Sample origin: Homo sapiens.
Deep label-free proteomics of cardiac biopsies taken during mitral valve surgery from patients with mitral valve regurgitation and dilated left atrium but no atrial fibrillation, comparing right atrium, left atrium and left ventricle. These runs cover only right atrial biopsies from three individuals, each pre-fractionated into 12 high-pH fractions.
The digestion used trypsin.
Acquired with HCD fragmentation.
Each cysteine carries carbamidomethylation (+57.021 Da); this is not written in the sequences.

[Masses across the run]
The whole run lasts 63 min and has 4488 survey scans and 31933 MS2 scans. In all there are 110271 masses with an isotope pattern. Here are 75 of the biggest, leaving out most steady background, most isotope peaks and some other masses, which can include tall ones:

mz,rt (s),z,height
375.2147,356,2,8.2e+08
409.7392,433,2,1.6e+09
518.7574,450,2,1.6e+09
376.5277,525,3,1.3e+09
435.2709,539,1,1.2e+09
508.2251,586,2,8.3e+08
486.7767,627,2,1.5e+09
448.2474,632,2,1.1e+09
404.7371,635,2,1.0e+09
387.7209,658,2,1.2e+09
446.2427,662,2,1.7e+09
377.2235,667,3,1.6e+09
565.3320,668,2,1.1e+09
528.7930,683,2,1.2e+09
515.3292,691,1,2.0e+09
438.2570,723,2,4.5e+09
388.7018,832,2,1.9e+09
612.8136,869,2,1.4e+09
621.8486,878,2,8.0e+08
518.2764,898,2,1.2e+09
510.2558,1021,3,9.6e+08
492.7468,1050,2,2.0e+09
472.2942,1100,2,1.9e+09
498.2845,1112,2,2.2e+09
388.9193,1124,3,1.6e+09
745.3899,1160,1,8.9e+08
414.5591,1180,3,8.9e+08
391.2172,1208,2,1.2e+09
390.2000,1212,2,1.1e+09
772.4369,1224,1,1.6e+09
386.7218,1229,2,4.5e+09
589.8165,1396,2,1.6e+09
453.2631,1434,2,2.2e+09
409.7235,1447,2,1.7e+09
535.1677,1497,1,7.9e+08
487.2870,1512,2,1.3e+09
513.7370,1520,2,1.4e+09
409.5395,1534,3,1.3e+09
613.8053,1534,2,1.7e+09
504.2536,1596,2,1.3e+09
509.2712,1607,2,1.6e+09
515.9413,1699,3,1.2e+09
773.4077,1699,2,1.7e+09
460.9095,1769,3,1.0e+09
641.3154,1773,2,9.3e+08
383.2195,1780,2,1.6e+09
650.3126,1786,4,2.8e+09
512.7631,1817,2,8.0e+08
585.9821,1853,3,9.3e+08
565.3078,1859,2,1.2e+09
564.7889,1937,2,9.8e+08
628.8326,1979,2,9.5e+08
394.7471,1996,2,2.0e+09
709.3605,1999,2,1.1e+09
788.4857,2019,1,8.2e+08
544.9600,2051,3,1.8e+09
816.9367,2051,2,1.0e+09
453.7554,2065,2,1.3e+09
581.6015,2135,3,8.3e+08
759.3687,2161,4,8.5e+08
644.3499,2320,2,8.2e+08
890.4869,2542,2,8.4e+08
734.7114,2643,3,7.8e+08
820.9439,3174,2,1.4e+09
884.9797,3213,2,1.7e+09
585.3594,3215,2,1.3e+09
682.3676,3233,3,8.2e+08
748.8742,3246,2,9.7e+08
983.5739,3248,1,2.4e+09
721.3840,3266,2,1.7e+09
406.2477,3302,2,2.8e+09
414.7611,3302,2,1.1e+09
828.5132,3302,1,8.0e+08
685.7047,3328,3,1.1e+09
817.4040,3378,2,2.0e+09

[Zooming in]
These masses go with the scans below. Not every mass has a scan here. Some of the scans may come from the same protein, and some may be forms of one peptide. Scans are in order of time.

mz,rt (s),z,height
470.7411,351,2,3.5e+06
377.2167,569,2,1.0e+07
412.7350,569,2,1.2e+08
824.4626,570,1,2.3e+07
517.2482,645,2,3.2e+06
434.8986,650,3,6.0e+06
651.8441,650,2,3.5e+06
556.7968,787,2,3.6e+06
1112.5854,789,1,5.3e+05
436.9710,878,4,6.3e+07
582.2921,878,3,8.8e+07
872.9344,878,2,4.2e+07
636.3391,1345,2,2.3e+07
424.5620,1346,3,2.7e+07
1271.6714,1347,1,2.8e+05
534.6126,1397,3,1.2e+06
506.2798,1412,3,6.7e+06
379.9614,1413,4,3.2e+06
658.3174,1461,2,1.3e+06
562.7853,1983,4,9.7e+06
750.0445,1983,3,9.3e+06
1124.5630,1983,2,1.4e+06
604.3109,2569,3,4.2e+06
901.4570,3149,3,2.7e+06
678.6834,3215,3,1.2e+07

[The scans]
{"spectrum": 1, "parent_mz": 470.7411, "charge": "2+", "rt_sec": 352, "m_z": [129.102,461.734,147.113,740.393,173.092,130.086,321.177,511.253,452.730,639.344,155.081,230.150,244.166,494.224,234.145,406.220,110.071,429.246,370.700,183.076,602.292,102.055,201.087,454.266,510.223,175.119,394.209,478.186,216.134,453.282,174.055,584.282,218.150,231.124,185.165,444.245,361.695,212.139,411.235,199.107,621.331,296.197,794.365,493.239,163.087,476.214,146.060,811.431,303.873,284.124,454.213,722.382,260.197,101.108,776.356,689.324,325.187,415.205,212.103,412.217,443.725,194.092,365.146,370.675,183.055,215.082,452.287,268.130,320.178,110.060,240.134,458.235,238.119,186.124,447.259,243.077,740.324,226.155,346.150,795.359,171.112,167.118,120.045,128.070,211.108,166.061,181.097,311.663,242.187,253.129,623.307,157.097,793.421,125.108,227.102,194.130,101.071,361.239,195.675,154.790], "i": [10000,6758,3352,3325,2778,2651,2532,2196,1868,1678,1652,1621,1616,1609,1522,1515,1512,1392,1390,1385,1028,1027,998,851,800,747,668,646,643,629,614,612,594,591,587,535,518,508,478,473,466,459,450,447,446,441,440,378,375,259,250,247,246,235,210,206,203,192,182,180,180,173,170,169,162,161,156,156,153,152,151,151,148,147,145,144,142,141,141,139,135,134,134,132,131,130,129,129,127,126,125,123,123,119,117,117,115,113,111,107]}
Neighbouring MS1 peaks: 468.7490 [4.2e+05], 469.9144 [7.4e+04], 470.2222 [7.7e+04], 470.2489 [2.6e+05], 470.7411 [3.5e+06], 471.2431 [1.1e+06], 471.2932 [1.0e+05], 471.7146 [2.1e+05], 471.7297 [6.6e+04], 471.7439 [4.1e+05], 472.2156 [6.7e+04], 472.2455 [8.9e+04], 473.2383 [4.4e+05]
Rank 1: EATKW(kyn)SSK - 0.90
Protein: Vinculin (VCL, P18206)
Peaks accounted for: 129.102 y1-H2O; 461.734 parent-H2O^2+; 147.113 y1; 740.393 y6; 173.092 a2; 130.086 y1-NH3; 321.177 y3; 511.253 y4; 639.344 y5; 230.150 internal-TK; 494.224 y4-NH3; 234.145 y2; 406.220 y7^2+; 370.700 y6^2+; 183.076 b2-H2O; 602.292 b5-H2O; 102.055 a1; 201.087 b2; 216.134 y2-H2O; 361.695 y6-H2O^2+; 212.139 internal-TK-H2O; 621.331 y5-H2O; 794.365 b7; 493.239 y4-H2O; 811.431 y7; 284.124 b3-H2O; 722.382 y6-H2O; 101.108 imm(K); 776.356 b7-H2O; 689.324 b6-H2O; 412.217 b4-H2O; 365.146 internal-W(kyn)SS; 320.178 y5^2+; 311.663 y5-NH3^2+; 793.421 y7-H2O

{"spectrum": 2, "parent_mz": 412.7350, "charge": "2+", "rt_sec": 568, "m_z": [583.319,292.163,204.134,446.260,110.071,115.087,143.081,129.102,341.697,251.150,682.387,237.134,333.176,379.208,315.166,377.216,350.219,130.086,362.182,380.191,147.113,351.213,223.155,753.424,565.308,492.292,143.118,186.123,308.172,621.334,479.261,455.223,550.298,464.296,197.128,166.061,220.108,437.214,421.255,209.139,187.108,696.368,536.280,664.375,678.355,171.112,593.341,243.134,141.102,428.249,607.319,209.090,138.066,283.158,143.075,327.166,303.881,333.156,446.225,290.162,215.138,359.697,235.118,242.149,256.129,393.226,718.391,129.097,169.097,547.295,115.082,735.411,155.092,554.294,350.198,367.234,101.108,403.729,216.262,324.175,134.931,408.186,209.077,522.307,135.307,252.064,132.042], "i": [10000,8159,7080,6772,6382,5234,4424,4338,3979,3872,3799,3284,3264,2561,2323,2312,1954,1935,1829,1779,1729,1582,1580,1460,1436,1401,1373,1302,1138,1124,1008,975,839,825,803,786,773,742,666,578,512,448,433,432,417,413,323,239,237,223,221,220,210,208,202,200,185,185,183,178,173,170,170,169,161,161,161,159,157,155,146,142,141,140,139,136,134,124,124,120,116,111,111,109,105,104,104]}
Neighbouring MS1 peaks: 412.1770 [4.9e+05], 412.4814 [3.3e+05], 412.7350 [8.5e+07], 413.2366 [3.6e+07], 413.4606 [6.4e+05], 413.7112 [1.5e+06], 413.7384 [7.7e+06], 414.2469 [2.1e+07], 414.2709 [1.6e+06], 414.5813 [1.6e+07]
Rank 1: AAVHLEGK - 0.99
Protein: Vinculin (VCL, P18206)
Peaks accounted for: 583.319 y5; 292.163 y5^2+; 204.134 y2; 446.260 y4; 110.071 imm(H); 115.087 a2; 143.081 b2; 129.102 y1-H2O; 341.697 y6^2+; 251.150 internal-HL; 682.387 y6; 237.134 internal-VH; 333.176 y3; 379.208 b4; 315.166 y3-H2O; 377.216 y7^2+; 350.219 internal-VHL; 130.086 y1-NH3; 362.182 internal-HLE-H2O; 380.191 internal-HLE; 147.113 y1; 351.213 a4; 223.155 internal-HL-CO; 753.424 y7; 565.308 y5-H2O; 492.292 b5; 143.118 internal-AV-CO; 186.123 y2-H2O; 308.172 internal-AVH; 621.334 b6; 479.261 internal-VHLE; 464.296 a5; 437.214 internal-HLEG; 421.255 internal-AVHL; 209.139 internal-VH-CO; 187.108 y2-NH3; 664.375 y6-H2O; 678.355 b7; 171.112 internal-AV; 593.341 a6; 243.134 internal-LE; 428.249 y4-H2O; 283.158 y5-H2O^2+; 215.138 internal-LE-CO; 242.149 b3; 735.411 y7-H2O; 101.108 imm(K); 403.729 parent-H2O^2+

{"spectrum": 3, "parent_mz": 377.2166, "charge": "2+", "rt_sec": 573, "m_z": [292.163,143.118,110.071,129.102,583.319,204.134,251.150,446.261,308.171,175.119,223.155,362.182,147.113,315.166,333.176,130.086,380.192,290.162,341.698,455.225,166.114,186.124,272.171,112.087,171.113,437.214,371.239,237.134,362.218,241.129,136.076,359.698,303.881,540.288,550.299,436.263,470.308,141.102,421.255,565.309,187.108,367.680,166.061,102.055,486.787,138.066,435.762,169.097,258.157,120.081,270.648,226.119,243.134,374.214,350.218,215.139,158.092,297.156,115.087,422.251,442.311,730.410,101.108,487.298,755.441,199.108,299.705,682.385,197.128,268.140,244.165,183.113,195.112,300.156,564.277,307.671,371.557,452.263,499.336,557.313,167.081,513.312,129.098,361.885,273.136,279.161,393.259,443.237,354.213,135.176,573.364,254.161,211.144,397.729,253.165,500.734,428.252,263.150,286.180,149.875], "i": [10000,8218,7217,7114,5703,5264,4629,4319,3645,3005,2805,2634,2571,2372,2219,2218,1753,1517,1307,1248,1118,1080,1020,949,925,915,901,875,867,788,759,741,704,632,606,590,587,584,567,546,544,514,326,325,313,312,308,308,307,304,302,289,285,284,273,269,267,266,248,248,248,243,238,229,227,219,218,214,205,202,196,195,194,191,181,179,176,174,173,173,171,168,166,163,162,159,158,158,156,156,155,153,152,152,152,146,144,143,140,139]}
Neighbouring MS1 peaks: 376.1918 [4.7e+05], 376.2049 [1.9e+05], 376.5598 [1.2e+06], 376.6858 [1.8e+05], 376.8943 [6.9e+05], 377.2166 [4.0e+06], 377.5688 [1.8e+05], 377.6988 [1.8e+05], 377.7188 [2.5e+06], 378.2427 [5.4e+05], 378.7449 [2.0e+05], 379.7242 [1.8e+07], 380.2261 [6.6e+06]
Relative to scan 2, this peptide measures about 71.04 Da lighter. The two peak together, so the shorter may have broken off the longer in the ion source. Shared peaks include that scan's y1, y2, y3, y4, y5, y5^2+, y6 and y6^2+. Shifted by that mass: that scan's b3 to 171.113 (b2 here), b4 to 308.171 (b3 here), b5 to 421.255 (b4 here), b6 to 550.299 (b5 here).
Rank 1: AVHLEGK - 0.99
Protein: Vinculin (VCL, P18206)
Peaks accounted for: 292.163 y5^2+; 143.118 a2; 110.071 imm(H); 129.102 y1-H2O; 583.319 y5; 204.134 y2; 251.150 internal-HL; 446.261 y4; 308.171 b3; 223.155 internal-HL-CO; 362.182 internal-HLE-H2O; 147.113 y1; 315.166 y3-H2O; 333.176 y3; 130.086 y1-NH3; 380.192 internal-HLE; 290.162 b3-H2O; 341.698 y6^2+; 186.124 y2-H2O; 171.113 b2; 437.214 internal-HLEG; 237.134 internal-VH; 550.299 b5; 421.255 b4; 565.309 y5-H2O; 187.108 y2-NH3; 102.055 imm(E); 243.134 internal-LE; 350.218 internal-VHL; 215.139 internal-LE-CO; 101.108 imm(K); 682.385 y6; 300.156 internal-LEG; 393.259 a4; 428.252 y4-H2O

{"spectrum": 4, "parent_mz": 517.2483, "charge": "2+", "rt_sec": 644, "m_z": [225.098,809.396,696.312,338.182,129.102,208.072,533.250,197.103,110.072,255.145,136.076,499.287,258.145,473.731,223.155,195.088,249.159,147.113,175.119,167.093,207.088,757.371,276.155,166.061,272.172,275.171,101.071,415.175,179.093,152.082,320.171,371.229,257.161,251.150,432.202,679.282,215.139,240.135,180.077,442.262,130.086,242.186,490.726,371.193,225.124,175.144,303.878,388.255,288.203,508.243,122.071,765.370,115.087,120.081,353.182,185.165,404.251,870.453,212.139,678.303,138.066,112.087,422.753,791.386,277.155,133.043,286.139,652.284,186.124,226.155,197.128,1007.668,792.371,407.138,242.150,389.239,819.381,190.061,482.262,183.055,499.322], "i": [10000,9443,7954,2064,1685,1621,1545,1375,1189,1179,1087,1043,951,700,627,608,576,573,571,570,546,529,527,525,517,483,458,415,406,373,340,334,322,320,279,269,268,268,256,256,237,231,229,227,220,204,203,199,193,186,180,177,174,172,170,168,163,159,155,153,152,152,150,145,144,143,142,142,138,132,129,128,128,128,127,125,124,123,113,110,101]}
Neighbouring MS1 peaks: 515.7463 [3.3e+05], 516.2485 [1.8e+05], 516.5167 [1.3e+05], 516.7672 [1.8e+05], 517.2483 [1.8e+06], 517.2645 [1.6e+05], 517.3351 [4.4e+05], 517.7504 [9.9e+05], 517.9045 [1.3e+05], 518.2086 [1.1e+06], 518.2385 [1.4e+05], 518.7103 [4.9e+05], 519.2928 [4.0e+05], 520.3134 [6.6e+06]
Rank 1: SHIYTCPR - 0.99
Protein: Butyrophilin subfamily 2 member A1 (BTN2A1, Q7KYR7) (or a close relative)
Peaks accounted for: 225.098 b2; 809.396 y6; 696.312 y5; 338.182 b3; 533.250 y4; 197.103 a2; 110.072 imm(H); 255.145 y2-NH3; 136.076 imm(Y); 473.731 y7^2+; 223.155 internal-HI-CO; 249.159 internal-IY-CO; 175.119 y1; 207.088 b2-H2O; 272.172 y2; 415.175 y3-NH3; 320.171 b3-H2O; 251.150 internal-HI; 432.202 y3; 679.282 y5-NH3; 508.243 parent-H2O^2+; 678.303 y5-H2O; 112.087 imm(R-NH3); 791.386 y6-H2O; 277.155 internal-IY; 133.043 imm(C(cam)); 792.371 y6-NH3

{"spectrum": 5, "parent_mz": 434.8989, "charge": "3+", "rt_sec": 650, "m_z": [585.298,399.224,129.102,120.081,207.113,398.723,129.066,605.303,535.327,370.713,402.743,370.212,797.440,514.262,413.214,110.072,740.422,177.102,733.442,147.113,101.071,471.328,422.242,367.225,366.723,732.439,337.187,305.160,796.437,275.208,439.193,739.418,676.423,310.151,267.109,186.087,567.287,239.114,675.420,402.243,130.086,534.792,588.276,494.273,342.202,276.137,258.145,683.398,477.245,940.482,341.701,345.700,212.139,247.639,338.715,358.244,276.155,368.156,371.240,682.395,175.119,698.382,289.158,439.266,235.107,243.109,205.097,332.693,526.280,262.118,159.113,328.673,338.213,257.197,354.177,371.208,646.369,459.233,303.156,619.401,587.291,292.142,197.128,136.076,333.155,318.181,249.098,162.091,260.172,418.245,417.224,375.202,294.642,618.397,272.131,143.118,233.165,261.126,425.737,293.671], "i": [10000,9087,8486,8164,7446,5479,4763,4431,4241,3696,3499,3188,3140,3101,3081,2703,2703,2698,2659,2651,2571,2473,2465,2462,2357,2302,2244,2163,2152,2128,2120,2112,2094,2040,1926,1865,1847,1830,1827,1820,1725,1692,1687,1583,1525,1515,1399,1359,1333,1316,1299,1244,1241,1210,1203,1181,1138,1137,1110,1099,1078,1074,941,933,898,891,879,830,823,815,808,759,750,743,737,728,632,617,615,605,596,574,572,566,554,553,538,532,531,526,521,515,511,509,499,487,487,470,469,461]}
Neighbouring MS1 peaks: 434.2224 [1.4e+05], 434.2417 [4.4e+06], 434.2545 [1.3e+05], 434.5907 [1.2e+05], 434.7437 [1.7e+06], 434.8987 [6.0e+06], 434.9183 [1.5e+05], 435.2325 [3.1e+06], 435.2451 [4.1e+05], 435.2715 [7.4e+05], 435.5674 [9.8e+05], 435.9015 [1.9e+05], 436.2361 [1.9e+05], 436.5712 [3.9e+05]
Rank 1: SFKNQIATHEK - 0.99
Protein: Transport and Golgi organization protein 1 homolog (MIA3, Q5JRA6)
Peaks accounted for: 585.298 y5; 129.102 y1-H2O; 120.081 imm(F); 207.113 y3^2+; 605.303 b5; 514.262 y4; 413.214 y3; 110.072 imm(H); 147.113 y1; 101.071 imm(Q); 439.193 internal-ATHE; 310.151 internal-ATH; 567.287 y5-H2O; 130.086 y1-NH3; 534.792 y9^2+; 588.276 b5-NH3; 258.145 y2-H2O; 477.245 b4; 940.482 y8; 276.155 y2; 368.156 internal-THE; 698.382 y6; 235.107 b2; 526.280 y9-NH3^2+; 459.233 b4-H2O; 303.156 b5^2+; 587.291 b5-H2O; 292.142 internal-ATH-H2O; 294.642 b5-NH3^2+
Apparently also in the isolation window: AGGFLM(ox)KK, 2+, precursor 434.24. Ions: 129.066 b2; 186.087 b3; 275.208 y2; 333.155 b4; 422.242 y3; 535.327 y4; 682.395 y5; 739.418 y6; 796.437 y7

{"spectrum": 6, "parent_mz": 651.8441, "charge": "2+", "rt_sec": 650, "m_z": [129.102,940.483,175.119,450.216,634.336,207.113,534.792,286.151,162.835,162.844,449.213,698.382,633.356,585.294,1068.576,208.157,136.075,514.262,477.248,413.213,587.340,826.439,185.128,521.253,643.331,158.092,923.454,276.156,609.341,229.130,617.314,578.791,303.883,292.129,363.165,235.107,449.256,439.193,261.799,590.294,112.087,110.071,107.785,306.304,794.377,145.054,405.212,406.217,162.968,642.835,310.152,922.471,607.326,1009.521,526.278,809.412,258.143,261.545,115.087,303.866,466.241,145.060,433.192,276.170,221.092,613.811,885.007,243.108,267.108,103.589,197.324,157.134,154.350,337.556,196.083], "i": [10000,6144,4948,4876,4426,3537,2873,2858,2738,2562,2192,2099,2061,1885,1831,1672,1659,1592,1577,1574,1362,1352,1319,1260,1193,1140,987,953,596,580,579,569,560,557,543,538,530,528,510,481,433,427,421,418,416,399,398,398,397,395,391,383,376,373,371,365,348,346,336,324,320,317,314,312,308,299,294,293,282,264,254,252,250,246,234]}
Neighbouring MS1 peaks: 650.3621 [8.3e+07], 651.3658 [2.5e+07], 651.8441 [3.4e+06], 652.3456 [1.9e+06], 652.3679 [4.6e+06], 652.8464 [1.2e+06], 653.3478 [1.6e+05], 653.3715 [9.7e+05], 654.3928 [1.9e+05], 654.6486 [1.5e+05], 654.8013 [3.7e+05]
The same neutral mass as scan 5, in a different charge state and at about the same time. Shared peaks include scan 5's b4, y2, y3, y4, y5, y6, y8 and y9^2+.
Rank 1: SFKNQIATHEK - 0.99
Protein: Transport and Golgi organization protein 1 homolog (MIA3, Q5JRA6)
Peaks accounted for: 129.102 y1-H2O; 940.483 y8; 207.113 a2; 534.792 y9^2+; 698.382 y6; 585.294 y5; 1068.576 y9; 514.262 y4; 477.248 b4; 413.213 y3; 826.439 y7; 643.331 parent-NH3^2+; 923.454 y8-NH3; 276.156 y2; 578.791 b10^2+; 235.107 b2; 439.193 internal-ATHE; 110.071 imm(H); 405.212 y7-NH3^2+; 642.835 parent-H2O^2+; 310.152 internal-ATH; 922.471 y8-H2O; 1009.521 b9-H2O; 526.278 y9-NH3^2+; 809.412 y7-NH3; 258.143 y2-H2O

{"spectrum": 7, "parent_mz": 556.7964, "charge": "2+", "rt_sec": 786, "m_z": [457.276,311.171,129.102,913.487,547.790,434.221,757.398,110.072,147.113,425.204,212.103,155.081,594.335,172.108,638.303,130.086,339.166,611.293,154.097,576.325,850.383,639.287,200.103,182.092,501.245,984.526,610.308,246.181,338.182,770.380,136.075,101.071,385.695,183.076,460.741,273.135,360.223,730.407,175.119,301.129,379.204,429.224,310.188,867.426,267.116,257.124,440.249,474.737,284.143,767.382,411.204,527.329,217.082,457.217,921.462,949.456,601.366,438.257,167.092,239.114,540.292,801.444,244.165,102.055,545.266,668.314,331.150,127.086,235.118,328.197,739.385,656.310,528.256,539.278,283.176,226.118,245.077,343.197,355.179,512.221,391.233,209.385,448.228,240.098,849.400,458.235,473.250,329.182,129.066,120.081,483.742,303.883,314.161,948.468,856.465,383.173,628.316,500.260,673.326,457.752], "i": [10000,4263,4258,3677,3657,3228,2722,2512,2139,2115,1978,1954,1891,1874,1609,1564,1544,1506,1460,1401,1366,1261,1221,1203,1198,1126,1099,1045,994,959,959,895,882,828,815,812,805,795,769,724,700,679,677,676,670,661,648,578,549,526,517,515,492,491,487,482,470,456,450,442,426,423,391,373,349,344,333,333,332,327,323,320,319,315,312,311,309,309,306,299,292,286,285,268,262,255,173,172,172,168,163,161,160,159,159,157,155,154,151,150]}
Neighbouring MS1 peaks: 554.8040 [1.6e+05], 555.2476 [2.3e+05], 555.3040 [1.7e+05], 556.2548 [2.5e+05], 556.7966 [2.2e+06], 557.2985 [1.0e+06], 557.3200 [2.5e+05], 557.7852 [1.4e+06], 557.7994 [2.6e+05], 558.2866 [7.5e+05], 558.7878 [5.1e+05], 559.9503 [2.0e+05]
Rank 1: QAGVYHPNVK - 0.99
Protein: Cytosolic 5'-nucleotidase 3A (NT5C3A, Q9H0P0)
Peaks accounted for: 457.276 y4; 311.171 internal-PNV; 129.102 y1-H2O; 913.487 y8; 547.790 parent-H2O^2+; 757.398 y6; 110.072 imm(H); 147.113 y1; 425.204 b8-H2O^2+; 212.103 internal-PN; 594.335 y5; 172.108 a2; 638.303 b6-H2O; 130.086 y1-NH3; 339.166 b4-NH3; 850.383 b8-NH3; 639.287 b6-NH3; 200.103 b2; 182.092 b2-H2O; 501.245 b5-H2O; 984.526 y9; 246.181 y2; 338.182 b4-H2O; 136.075 imm(Y); 101.071 a1; 183.076 b2-NH3; 273.135 internal-YH-CO; 360.223 y3; 301.129 internal-YH; 379.204 y6^2+; 257.124 b3; 440.249 y4-NH3; 474.737 b9-H2O^2+; 457.217 internal-GVYH; 949.456 b9-NH3; 239.114 b3-H2O; 235.118 internal-HP; 656.310 b6; 343.197 y3-NH3; 512.221 internal-YHPN; 448.228 internal-HPNV; 240.098 b3-NH3; 849.400 b8-H2O; 129.066 internal-AG; 483.742 b9^2+; 948.468 b9-H2O; 856.465 y7; 628.316 a6

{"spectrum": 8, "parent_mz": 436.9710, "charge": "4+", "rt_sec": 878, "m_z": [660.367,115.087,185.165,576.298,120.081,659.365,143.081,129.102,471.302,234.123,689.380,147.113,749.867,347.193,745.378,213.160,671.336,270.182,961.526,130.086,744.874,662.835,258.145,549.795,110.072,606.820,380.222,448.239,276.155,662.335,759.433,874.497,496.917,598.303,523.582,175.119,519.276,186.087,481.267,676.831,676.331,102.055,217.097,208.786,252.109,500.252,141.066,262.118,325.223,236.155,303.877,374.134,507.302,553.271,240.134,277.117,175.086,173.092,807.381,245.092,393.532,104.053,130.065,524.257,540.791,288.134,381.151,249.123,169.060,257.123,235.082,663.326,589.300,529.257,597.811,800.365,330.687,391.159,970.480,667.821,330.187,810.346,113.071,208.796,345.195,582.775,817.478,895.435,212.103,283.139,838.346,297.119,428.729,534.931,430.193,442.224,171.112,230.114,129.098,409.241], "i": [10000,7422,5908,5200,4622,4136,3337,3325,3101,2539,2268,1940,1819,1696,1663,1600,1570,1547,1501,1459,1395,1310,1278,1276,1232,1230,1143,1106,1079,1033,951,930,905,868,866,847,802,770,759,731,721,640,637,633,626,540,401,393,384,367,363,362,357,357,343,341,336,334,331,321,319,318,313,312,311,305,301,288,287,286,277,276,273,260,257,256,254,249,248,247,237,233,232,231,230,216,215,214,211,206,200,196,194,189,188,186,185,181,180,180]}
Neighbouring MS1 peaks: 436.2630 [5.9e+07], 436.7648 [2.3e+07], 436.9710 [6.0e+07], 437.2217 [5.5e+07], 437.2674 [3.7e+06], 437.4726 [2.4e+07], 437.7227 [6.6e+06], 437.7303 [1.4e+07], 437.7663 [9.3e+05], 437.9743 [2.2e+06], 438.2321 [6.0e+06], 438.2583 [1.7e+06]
Rank 1: AANFENHSGKLGATAEK - 0.99
Protein: Vinculin (VCL, P18206)
Peaks accounted for: 115.087 a2; 576.298 y6; 120.081 imm(F); 143.081 b2; 129.102 y1-H2O; 234.123 internal-NF-CO; 689.380 y7; 147.113 y1; 347.193 y3; 745.378 y14^2+ iso1; 671.336 y13^2+; 961.526 y10; 130.086 y1-NH3; 744.874 y14^2+; 662.835 y13-H2O^2+ iso1; 258.145 y2-H2O; 549.795 y11^2+; 110.072 imm(H); 606.820 y12^2+; 448.239 y4; 276.155 y2; 662.335 y13-H2O^2+; 874.497 y9; 496.917 y14^3+; 598.303 y12-NH3^2+; 519.276 y5; 186.087 internal-AN; 481.267 y10^2+; 102.055 imm(E); 252.109 internal-NH; 262.118 internal-NF; 277.117 internal-FE; 173.092 internal-AT; 540.791 y11-H2O^2+; 381.151 internal-ENH; 249.123 internal-FE-CO; 257.123 b3; 597.811 y12-H2O^2+; 391.159 internal-NFE; 345.195 y7^2+; 817.478 y8; 212.103 internal-GAT-H2O; 534.931 y15^3+; 171.112 internal-LG; 230.114 internal-GAT; 409.241 y8^2+

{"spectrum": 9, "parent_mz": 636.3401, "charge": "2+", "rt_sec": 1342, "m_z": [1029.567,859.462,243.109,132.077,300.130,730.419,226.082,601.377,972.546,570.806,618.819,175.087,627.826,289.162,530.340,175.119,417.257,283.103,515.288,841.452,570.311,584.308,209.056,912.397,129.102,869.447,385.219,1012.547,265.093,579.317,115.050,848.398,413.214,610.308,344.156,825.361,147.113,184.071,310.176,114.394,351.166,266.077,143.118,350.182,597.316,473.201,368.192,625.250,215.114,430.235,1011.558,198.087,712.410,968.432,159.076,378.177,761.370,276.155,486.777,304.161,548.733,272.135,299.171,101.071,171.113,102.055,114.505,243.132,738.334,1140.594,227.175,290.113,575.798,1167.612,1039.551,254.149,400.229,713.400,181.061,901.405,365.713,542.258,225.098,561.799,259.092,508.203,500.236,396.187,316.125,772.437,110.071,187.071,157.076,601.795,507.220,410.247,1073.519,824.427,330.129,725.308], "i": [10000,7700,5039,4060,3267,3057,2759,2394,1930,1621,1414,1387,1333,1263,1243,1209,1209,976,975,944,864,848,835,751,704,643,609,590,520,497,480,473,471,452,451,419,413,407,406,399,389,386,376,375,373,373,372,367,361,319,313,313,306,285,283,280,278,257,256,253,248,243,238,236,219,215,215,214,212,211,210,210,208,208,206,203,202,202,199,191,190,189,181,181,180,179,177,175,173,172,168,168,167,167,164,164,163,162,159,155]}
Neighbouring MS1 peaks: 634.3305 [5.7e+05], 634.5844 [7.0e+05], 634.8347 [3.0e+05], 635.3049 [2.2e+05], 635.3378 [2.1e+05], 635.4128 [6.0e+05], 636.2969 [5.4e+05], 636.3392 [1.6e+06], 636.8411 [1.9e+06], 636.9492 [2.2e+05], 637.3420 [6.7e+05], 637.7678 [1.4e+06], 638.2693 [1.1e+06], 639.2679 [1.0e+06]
Rank 1: NQGIEEALKNR - 0.99
Protein: Vinculin (VCL, P18206)
Peaks accounted for: 1029.567 y9; 859.462 y7; 243.109 b2; 300.130 b3; 730.419 y6; 226.082 b2-NH3; 601.377 y5; 972.546 y8; 570.806 y10-NH3^2+; 627.826 parent-NH3^2+; 289.162 y2; 530.340 y4; 175.119 y1; 417.257 y3; 283.103 b3-NH3; 515.288 y9^2+; 841.452 y7-H2O; 570.311 y10-H2O^2+; 385.219 a4; 1012.547 y9-NH3; 579.317 y10^2+; 413.214 b4; 143.118 internal-GI-CO; 215.114 a2; 430.235 y7^2+; 1011.558 y9-H2O; 712.410 y6-H2O; 486.777 y8^2+; 272.135 a3; 299.171 internal-QGI; 101.071 imm(Q); 171.113 internal-GI; 102.055 imm(E); 243.132 internal-IE; 1140.594 y10-NH3; 400.229 y3-NH3; 713.400 y6-NH3; 365.713 y6^2+; 542.258 b5; 225.098 b2-H2O; 259.092 internal-EE; 396.187 b4-NH3; 330.129 internal-EEA; 725.308 b7-NH3

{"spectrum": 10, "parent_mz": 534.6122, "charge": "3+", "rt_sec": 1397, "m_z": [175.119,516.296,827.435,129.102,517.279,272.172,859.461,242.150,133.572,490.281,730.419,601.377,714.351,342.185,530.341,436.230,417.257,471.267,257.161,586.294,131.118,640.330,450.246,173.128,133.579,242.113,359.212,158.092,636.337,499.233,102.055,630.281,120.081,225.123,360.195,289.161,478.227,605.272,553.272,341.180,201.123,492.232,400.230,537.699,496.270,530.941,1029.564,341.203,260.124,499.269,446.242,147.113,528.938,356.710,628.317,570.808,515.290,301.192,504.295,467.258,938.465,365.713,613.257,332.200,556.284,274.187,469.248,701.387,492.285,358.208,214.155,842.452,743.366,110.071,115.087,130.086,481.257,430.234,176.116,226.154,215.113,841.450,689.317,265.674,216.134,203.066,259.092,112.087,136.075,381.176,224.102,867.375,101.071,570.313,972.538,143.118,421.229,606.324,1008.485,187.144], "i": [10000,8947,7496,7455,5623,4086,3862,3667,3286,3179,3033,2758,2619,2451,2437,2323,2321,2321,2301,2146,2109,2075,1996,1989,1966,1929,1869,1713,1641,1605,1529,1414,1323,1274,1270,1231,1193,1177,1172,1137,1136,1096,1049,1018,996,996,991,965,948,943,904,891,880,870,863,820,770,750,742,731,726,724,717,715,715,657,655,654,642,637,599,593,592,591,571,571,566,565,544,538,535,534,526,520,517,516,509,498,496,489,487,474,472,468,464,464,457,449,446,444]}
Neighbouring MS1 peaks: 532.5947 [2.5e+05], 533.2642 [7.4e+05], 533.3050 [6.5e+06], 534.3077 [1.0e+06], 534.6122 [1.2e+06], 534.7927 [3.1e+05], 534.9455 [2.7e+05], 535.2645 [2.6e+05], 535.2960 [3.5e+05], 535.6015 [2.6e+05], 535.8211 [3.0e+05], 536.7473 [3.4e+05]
Against scan 9, this peptide measures about 330.15 Da heavier. The peaks in common include scan 9's y5, y6, y6^2+, y7, y7^2+, y8, y9 and y9^2+. Shifted by that mass: that scan's b3 to 630.281 (b6 here), b4 to 743.366 (b7 here).
Rank 1: N(deam)SKNQGIEEALKNR - 0.95
Protein: Vinculin (VCL, P18206)
Peaks accounted for: 175.119 y1; 859.461 y7; 730.419 y6; 601.377 y5; 530.341 y4; 417.257 y3; 257.161 y4-NH3^2+; 158.092 y1-NH3; 636.337 y11^2+; 102.055 imm(E); 630.281 b6; 289.161 y2; 400.230 y3-NH3; 496.270 y13^3+; 1029.564 y9; 528.938 parent-NH3^3+; 356.710 y6-H2O^2+; 570.808 y10-NH3^2+; 515.290 y9^2+; 301.192 y5^2+; 467.258 y12^3+; 365.713 y6^2+; 613.257 b6-NH3; 743.366 b7; 430.234 y7^2+; 841.450 y7-H2O; 265.674 y4^2+; 203.066 b2; 112.087 imm(R-NH3); 101.071 imm(Q); 570.313 y10-H2O^2+; 972.538 y8; 421.229 y7-H2O^2+

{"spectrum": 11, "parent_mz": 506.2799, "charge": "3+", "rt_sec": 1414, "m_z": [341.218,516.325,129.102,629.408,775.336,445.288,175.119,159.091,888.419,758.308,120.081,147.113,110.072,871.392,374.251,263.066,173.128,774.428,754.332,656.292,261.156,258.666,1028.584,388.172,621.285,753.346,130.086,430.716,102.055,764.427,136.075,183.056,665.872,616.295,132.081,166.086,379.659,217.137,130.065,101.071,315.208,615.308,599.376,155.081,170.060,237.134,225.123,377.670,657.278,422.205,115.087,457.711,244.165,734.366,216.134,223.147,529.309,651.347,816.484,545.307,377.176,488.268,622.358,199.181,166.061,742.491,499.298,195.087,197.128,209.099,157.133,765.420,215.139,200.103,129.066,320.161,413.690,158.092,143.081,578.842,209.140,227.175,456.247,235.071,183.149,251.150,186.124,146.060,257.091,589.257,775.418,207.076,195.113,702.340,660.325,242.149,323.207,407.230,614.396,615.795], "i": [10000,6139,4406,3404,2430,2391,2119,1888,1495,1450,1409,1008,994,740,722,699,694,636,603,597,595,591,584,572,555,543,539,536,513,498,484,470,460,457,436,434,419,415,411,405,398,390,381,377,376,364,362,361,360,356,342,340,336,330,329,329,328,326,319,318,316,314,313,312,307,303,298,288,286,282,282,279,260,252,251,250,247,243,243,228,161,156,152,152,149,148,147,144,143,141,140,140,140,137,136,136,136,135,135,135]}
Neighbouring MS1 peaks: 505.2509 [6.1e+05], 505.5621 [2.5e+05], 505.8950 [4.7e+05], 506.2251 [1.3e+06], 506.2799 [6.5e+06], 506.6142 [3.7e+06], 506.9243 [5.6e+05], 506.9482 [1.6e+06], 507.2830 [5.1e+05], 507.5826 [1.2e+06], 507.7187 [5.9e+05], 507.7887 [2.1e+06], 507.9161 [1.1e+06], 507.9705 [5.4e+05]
Rank 1: WSSKGNDIIAAAKR - 0.99
Protein: Vinculin (VCL, P18206)
Peaks accounted for: 516.325 y5; 629.408 y6; 775.336 b7; 445.288 y4; 175.119 y1; 159.091 imm(W); 888.419 b8; 758.308 b7-NH3; 871.392 b8-NH3; 374.251 y3; 258.666 y5^2+; 1028.584 y10; 388.172 b7^2+; 665.872 y13^2+; 379.659 b7-NH3^2+; 315.208 y6^2+; 223.147 y4^2+; 622.358 y12^2+; 742.491 y7; 499.298 y5-NH3; 158.092 y1-NH3; 578.842 y11^2+; 456.247 internal-NDII

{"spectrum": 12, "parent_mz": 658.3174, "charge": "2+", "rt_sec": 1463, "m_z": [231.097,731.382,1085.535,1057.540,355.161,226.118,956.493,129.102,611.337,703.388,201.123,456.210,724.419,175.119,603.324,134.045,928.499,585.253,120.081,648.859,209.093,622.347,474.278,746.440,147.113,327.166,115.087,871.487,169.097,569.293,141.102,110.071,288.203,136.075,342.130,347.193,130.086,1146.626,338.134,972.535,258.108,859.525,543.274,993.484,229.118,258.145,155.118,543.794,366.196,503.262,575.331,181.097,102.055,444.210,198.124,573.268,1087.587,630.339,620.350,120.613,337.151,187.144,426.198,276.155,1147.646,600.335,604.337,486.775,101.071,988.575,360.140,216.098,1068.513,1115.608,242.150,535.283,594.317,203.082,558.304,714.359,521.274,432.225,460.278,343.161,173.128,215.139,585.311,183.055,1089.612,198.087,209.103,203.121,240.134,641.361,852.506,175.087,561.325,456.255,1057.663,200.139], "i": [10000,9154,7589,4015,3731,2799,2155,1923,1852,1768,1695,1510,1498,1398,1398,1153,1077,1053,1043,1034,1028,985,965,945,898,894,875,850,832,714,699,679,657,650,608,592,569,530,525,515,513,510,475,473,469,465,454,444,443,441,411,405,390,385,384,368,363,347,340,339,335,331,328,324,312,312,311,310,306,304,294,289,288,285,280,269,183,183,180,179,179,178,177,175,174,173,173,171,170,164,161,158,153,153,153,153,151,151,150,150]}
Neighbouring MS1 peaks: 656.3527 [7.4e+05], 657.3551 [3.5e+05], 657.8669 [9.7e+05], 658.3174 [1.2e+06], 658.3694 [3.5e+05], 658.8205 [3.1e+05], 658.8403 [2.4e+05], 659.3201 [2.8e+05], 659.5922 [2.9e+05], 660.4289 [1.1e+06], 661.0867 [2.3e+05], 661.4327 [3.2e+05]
Rank 1: VREAFQPQEPD - 0.99
Protein: Vinculin (VCL, P18206)
Peaks accounted for: 231.097 y2; 731.382 b6; 1085.535 b9; 1057.540 a9; 355.161 internal-PQE; 226.118 internal-QP; 956.493 b8; 703.388 a6; 603.324 b5; 134.045 y1; 928.499 a8; 585.253 y5; 120.081 imm(F); 342.130 y3-H2O; 258.108 internal-QE; 543.274 b9^2+; 366.196 b6^2+; 575.331 a5; 102.055 imm(E); 198.124 internal-QP-CO; 337.151 internal-PQE-H2O; 101.071 imm(Q); 360.140 y3; 1068.513 b9-NH3; 714.359 b6-NH3; 585.311 b5-H2O; 456.255 b4

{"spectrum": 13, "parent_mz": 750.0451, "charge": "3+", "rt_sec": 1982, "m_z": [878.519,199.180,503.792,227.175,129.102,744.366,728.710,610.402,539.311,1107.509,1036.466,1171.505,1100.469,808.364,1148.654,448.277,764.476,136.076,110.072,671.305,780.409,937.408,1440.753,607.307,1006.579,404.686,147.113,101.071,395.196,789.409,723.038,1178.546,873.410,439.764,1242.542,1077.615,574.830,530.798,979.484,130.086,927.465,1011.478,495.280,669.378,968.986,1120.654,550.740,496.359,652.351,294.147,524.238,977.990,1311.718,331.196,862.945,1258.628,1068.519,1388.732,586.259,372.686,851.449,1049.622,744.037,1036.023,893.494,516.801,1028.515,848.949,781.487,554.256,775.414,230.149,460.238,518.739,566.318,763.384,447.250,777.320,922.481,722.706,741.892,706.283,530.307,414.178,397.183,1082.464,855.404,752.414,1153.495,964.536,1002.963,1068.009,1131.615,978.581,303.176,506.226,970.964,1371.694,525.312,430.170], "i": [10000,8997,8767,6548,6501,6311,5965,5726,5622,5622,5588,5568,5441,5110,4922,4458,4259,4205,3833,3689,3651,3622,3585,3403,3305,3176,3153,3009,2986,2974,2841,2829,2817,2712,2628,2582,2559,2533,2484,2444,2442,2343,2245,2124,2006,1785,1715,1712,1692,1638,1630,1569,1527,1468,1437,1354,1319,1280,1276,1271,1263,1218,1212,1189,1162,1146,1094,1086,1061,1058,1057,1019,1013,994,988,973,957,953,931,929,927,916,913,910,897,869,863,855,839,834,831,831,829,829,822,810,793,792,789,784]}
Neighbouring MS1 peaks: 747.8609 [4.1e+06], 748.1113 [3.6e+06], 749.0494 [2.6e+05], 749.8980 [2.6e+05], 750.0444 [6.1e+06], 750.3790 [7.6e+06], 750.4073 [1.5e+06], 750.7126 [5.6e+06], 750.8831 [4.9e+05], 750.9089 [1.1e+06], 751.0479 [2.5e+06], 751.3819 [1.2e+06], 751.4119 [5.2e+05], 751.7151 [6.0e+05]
Rank 1: ILLRNPGNQAAYEHFETM(ox)K - 0.99
Protein: Vinculin (VCL, P18206)
Peaks accounted for: 878.519 b8; 199.180 a2; 503.792 b9^2+; 227.175 b2; 129.102 y1-H2O; 744.366 parent-NH3^3+; 728.710 parent-CH4SO^3+; 610.402 b5; 539.311 b10^2+; 1107.509 y9-CH4SO; 1036.466 y8-CH4SO; 1171.505 y9; 1100.469 y8; 808.364 y6; 1148.654 b11; 764.476 b7; 136.076 imm(Y); 110.072 imm(H); 671.305 y5; 780.409 b14-H2O^2+; 937.408 y7; 1440.753 b13; 607.307 y5-CH4SO; 1006.579 b9; 404.686 y6^2+; 147.113 y1; 101.071 imm(Q); 395.196 y3; 789.409 b14^2+; 1178.546 y10-CH4SO; 873.410 y7-CH4SO; 439.764 b8^2+; 1242.542 y10; 1077.615 b10; 574.830 b11^2+; 530.798 b10-NH3^2+; 979.484 y17-CH4SO^2+; 130.086 y1-NH3; 927.465 b16^2+; 1011.478 y17^2+; 495.280 b9-NH3^2+; 968.986 b17-H2O^2+; 1120.654 a11; 550.740 y8^2+; 496.359 b4; 294.147 y2; 524.238 y4; 977.990 b17^2+; 1311.718 b12; 331.196 y3-CH4SO; 862.945 b15^2+; 1068.519 y18^2+ iso1; 586.259 y9^2+; 372.686 y6-CH4SO^2+; 1049.622 a10; 744.037 parent-H2O^3+; 1036.023 y18-CH4SO^2+; 554.256 y9-CH4SO^2+; 230.149 y2-CH4SO; 460.238 y4-CH4SO; 518.739 y8-CH4SO^2+; 566.318 b11-NH3^2+; 530.307 b10-H2O^2+; 414.178 internal-EHF; 397.183 internal-PGNQ; 1082.464 y8-H2O; 1153.495 y9-H2O; 1002.963 y17-NH3^2+; 1068.009 y18^2+; 1131.615 b11-NH3; 978.581 a9; 506.226 y4-H2O; 430.170 internal-YEH

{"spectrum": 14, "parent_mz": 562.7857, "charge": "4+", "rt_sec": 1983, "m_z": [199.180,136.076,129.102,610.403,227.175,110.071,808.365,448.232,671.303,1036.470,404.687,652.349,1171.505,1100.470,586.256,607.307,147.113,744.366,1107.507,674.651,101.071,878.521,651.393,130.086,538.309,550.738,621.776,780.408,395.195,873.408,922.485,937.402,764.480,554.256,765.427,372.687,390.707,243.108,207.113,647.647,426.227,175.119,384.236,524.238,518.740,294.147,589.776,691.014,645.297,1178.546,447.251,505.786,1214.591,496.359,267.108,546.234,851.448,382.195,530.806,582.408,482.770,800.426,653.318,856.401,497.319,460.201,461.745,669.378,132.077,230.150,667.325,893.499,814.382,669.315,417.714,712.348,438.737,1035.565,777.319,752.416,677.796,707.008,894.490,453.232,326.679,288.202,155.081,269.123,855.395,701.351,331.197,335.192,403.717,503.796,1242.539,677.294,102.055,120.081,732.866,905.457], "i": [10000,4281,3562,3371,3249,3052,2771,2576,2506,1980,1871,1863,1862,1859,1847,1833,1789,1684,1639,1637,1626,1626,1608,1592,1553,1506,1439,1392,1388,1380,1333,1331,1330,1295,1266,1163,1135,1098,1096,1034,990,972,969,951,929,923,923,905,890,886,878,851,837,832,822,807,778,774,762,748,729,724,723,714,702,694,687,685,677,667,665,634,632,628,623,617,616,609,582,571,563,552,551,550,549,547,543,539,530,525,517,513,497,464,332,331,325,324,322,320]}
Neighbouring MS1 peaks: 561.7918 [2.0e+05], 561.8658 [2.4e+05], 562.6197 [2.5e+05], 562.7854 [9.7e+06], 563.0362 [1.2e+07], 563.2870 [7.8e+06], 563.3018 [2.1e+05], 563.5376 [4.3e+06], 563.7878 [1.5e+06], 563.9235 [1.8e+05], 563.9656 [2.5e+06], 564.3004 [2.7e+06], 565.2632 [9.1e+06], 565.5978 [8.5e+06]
Same neutral mass as scan 13, at another charge and at about the same time. Recurring here: that scan's y6, y6^2+, y7, y8, y8^2+, y9, y9^2+ and y10.
Rank 1: ILLRNPGNQAAYEHFETM(ox)K - 0.99
Protein: Vinculin (VCL, P18206)
Peaks accounted for: 199.180 a2; 136.076 imm(Y); 129.102 y1-H2O; 610.403 b5; 227.175 b2; 110.071 imm(H); 808.365 y6; 671.303 y5; 1036.470 y8-CH4SO; 404.687 y6^2+; 1171.505 y9; 1100.470 y8; 586.256 y9^2+; 607.307 y5-CH4SO; 147.113 y1; 744.366 y6-CH4SO; 1107.507 y9-CH4SO; 674.651 y17^3+; 101.071 imm(Q); 878.521 b8; 130.086 y1-NH3; 550.738 y8^2+; 621.776 y10^2+; 780.408 b14-H2O^2+; 395.195 y3; 873.408 y7-CH4SO; 937.402 y7; 764.480 b7; 554.256 y9-CH4SO^2+; 372.687 y6-CH4SO^2+; 243.108 internal-NQ; 384.236 internal-LRN; 524.238 y4; 518.740 y8-CH4SO^2+; 294.147 y2; 589.776 y10-CH4SO^2+; 1178.546 y10-CH4SO; 496.359 b4; 267.108 internal-EH; 582.408 a5; 497.319 internal-LLRN; 460.201 y7-H2O^2+; 230.150 y2-CH4SO; 712.348 y18^3+; 155.081 internal-PG; 269.123 internal-NPG; 331.197 y3-CH4SO; 503.796 b9^2+; 1242.539 y10; 677.294 y11-NH3^2+; 102.055 imm(E); 120.081 imm(F)

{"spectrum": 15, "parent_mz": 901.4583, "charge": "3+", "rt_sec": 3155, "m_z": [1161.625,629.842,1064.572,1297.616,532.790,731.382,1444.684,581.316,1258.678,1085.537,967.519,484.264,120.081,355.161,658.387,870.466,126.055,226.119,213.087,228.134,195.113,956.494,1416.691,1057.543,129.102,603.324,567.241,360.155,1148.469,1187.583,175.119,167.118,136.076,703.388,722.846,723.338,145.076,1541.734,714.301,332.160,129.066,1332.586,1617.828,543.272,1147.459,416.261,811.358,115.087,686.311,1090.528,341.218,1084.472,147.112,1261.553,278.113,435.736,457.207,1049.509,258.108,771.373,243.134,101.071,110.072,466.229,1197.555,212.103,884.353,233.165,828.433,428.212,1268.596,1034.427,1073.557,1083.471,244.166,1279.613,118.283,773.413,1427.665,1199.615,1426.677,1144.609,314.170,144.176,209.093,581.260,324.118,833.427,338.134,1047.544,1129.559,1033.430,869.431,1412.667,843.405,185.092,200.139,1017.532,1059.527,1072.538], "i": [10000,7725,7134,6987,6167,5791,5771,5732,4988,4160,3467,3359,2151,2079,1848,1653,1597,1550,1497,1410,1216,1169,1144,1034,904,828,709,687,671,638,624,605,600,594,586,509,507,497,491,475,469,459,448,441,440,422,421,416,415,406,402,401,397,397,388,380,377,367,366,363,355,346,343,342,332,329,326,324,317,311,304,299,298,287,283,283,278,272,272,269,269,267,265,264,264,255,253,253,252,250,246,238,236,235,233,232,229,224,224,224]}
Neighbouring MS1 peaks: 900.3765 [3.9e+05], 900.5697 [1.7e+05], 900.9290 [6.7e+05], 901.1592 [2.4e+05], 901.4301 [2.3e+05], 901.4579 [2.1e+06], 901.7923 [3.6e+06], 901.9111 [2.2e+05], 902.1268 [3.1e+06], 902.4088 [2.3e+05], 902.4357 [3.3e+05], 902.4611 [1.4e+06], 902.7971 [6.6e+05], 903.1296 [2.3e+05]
Relative to scan 12, this peptide measures about 1386.73 Da heavier. Recurring here: that scan's b5, b6, b8, b9 and b9^2+. Shifted by that mass: that scan's y2 to 1617.828 (y14 here).
Rank 1: VREAFQPQEPDFPPPPPDLEQLR - 0.99
Protein: Vinculin (VCL, P18206)
Peaks accounted for: 1161.625 y10; 629.842 y11^2+; 1064.572 y9; 1297.616 b11; 532.790 y9^2+; 731.382 b6; 1444.684 b12; 581.316 y10^2+; 1258.678 y11; 1085.537 b9; 967.519 y8; 484.264 y8^2+; 120.081 b2-NH3^2+; 355.161 internal-PQE; 658.387 y5; 870.466 y7; 226.119 internal-QP; 213.087 internal-PD; 195.113 internal-PP; 956.494 b8; 1416.691 a12; 1057.543 a9; 603.324 b5; 567.241 internal-PQEPD; 360.155 internal-PDF; 175.119 y1; 167.118 internal-PP-CO; 703.388 a6; 722.846 b12^2+; 1541.734 b13; 1617.828 y14; 543.272 b9^2+; 416.261 y3; 435.736 y7^2+; 457.207 internal-PDFP; 258.108 internal-QE; 771.373 b13^2+; 243.134 internal-LE; 101.071 imm(Q); 828.433 b7; 1279.613 b11-H2O; 773.413 y6; 1427.665 b12-NH3; 1426.677 b12-H2O; 1047.544 y9-NH3; 185.092 internal-PD-CO
Apparently also in the isolation window: LNLEAINYM(ox)AADGDFK, 2+, precursor 900.93. Ions: 147.112 y1; 228.134 b2; 341.218 b3; 466.229 y4; 581.260 y5; 1033.430 y9

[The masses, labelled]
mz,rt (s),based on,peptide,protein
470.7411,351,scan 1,EATKW(kyn)SSK,VCL
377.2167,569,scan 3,AVHLEGK,VCL
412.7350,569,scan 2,AAVHLEGK,VCL
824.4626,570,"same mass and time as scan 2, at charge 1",AAVHLEGK,VCL
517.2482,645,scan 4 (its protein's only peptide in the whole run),SHIYTCPR,BTN2A1 (or a close relative) (rests on one peptide)
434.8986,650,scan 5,SFKNQIATHEK,MIA3
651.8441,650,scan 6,SFKNQIATHEK,MIA3
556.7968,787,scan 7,QAGVYHPNVK,NT5C3A
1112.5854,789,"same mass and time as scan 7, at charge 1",QAGVYHPNVK,NT5C3A
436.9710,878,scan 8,AANFENHSGKLGATAEK,VCL
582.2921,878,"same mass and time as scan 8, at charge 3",AANFENHSGKLGATAEK,VCL
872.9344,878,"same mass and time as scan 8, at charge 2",AANFENHSGKLGATAEK,VCL
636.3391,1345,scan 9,NQGIEEALKNR,VCL
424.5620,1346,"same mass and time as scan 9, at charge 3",NQGIEEALKNR,VCL
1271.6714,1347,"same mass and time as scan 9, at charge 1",NQGIEEALKNR,VCL
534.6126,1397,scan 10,N(deam)SKNQGIEEALKNR,VCL
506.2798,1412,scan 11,WSSKGNDIIAAAKR,VCL
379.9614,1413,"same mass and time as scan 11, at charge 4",WSSKGNDIIAAAKR,VCL
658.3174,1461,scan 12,VREAFQPQEPD,VCL
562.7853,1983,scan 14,ILLRNPGNQAAYEHFETM(ox)K,VCL
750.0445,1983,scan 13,ILLRNPGNQAAYEHFETM(ox)K,VCL
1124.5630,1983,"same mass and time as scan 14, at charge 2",ILLRNPGNQAAYEHFETM(ox)K,VCL
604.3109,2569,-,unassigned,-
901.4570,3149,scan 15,VREAFQPQEPDFPPPPPDLEQLR,VCL
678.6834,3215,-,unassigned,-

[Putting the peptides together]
- Scans 1, 2, 3, 8, 9, 10, 11, 12, 13, 14 and 15: 10 peptides of Vinculin (VCL, P18206). These scans cover residues 217-230, 489-496, 630-646, 681-699, 831-853 and 976-993 of its 1134 residues.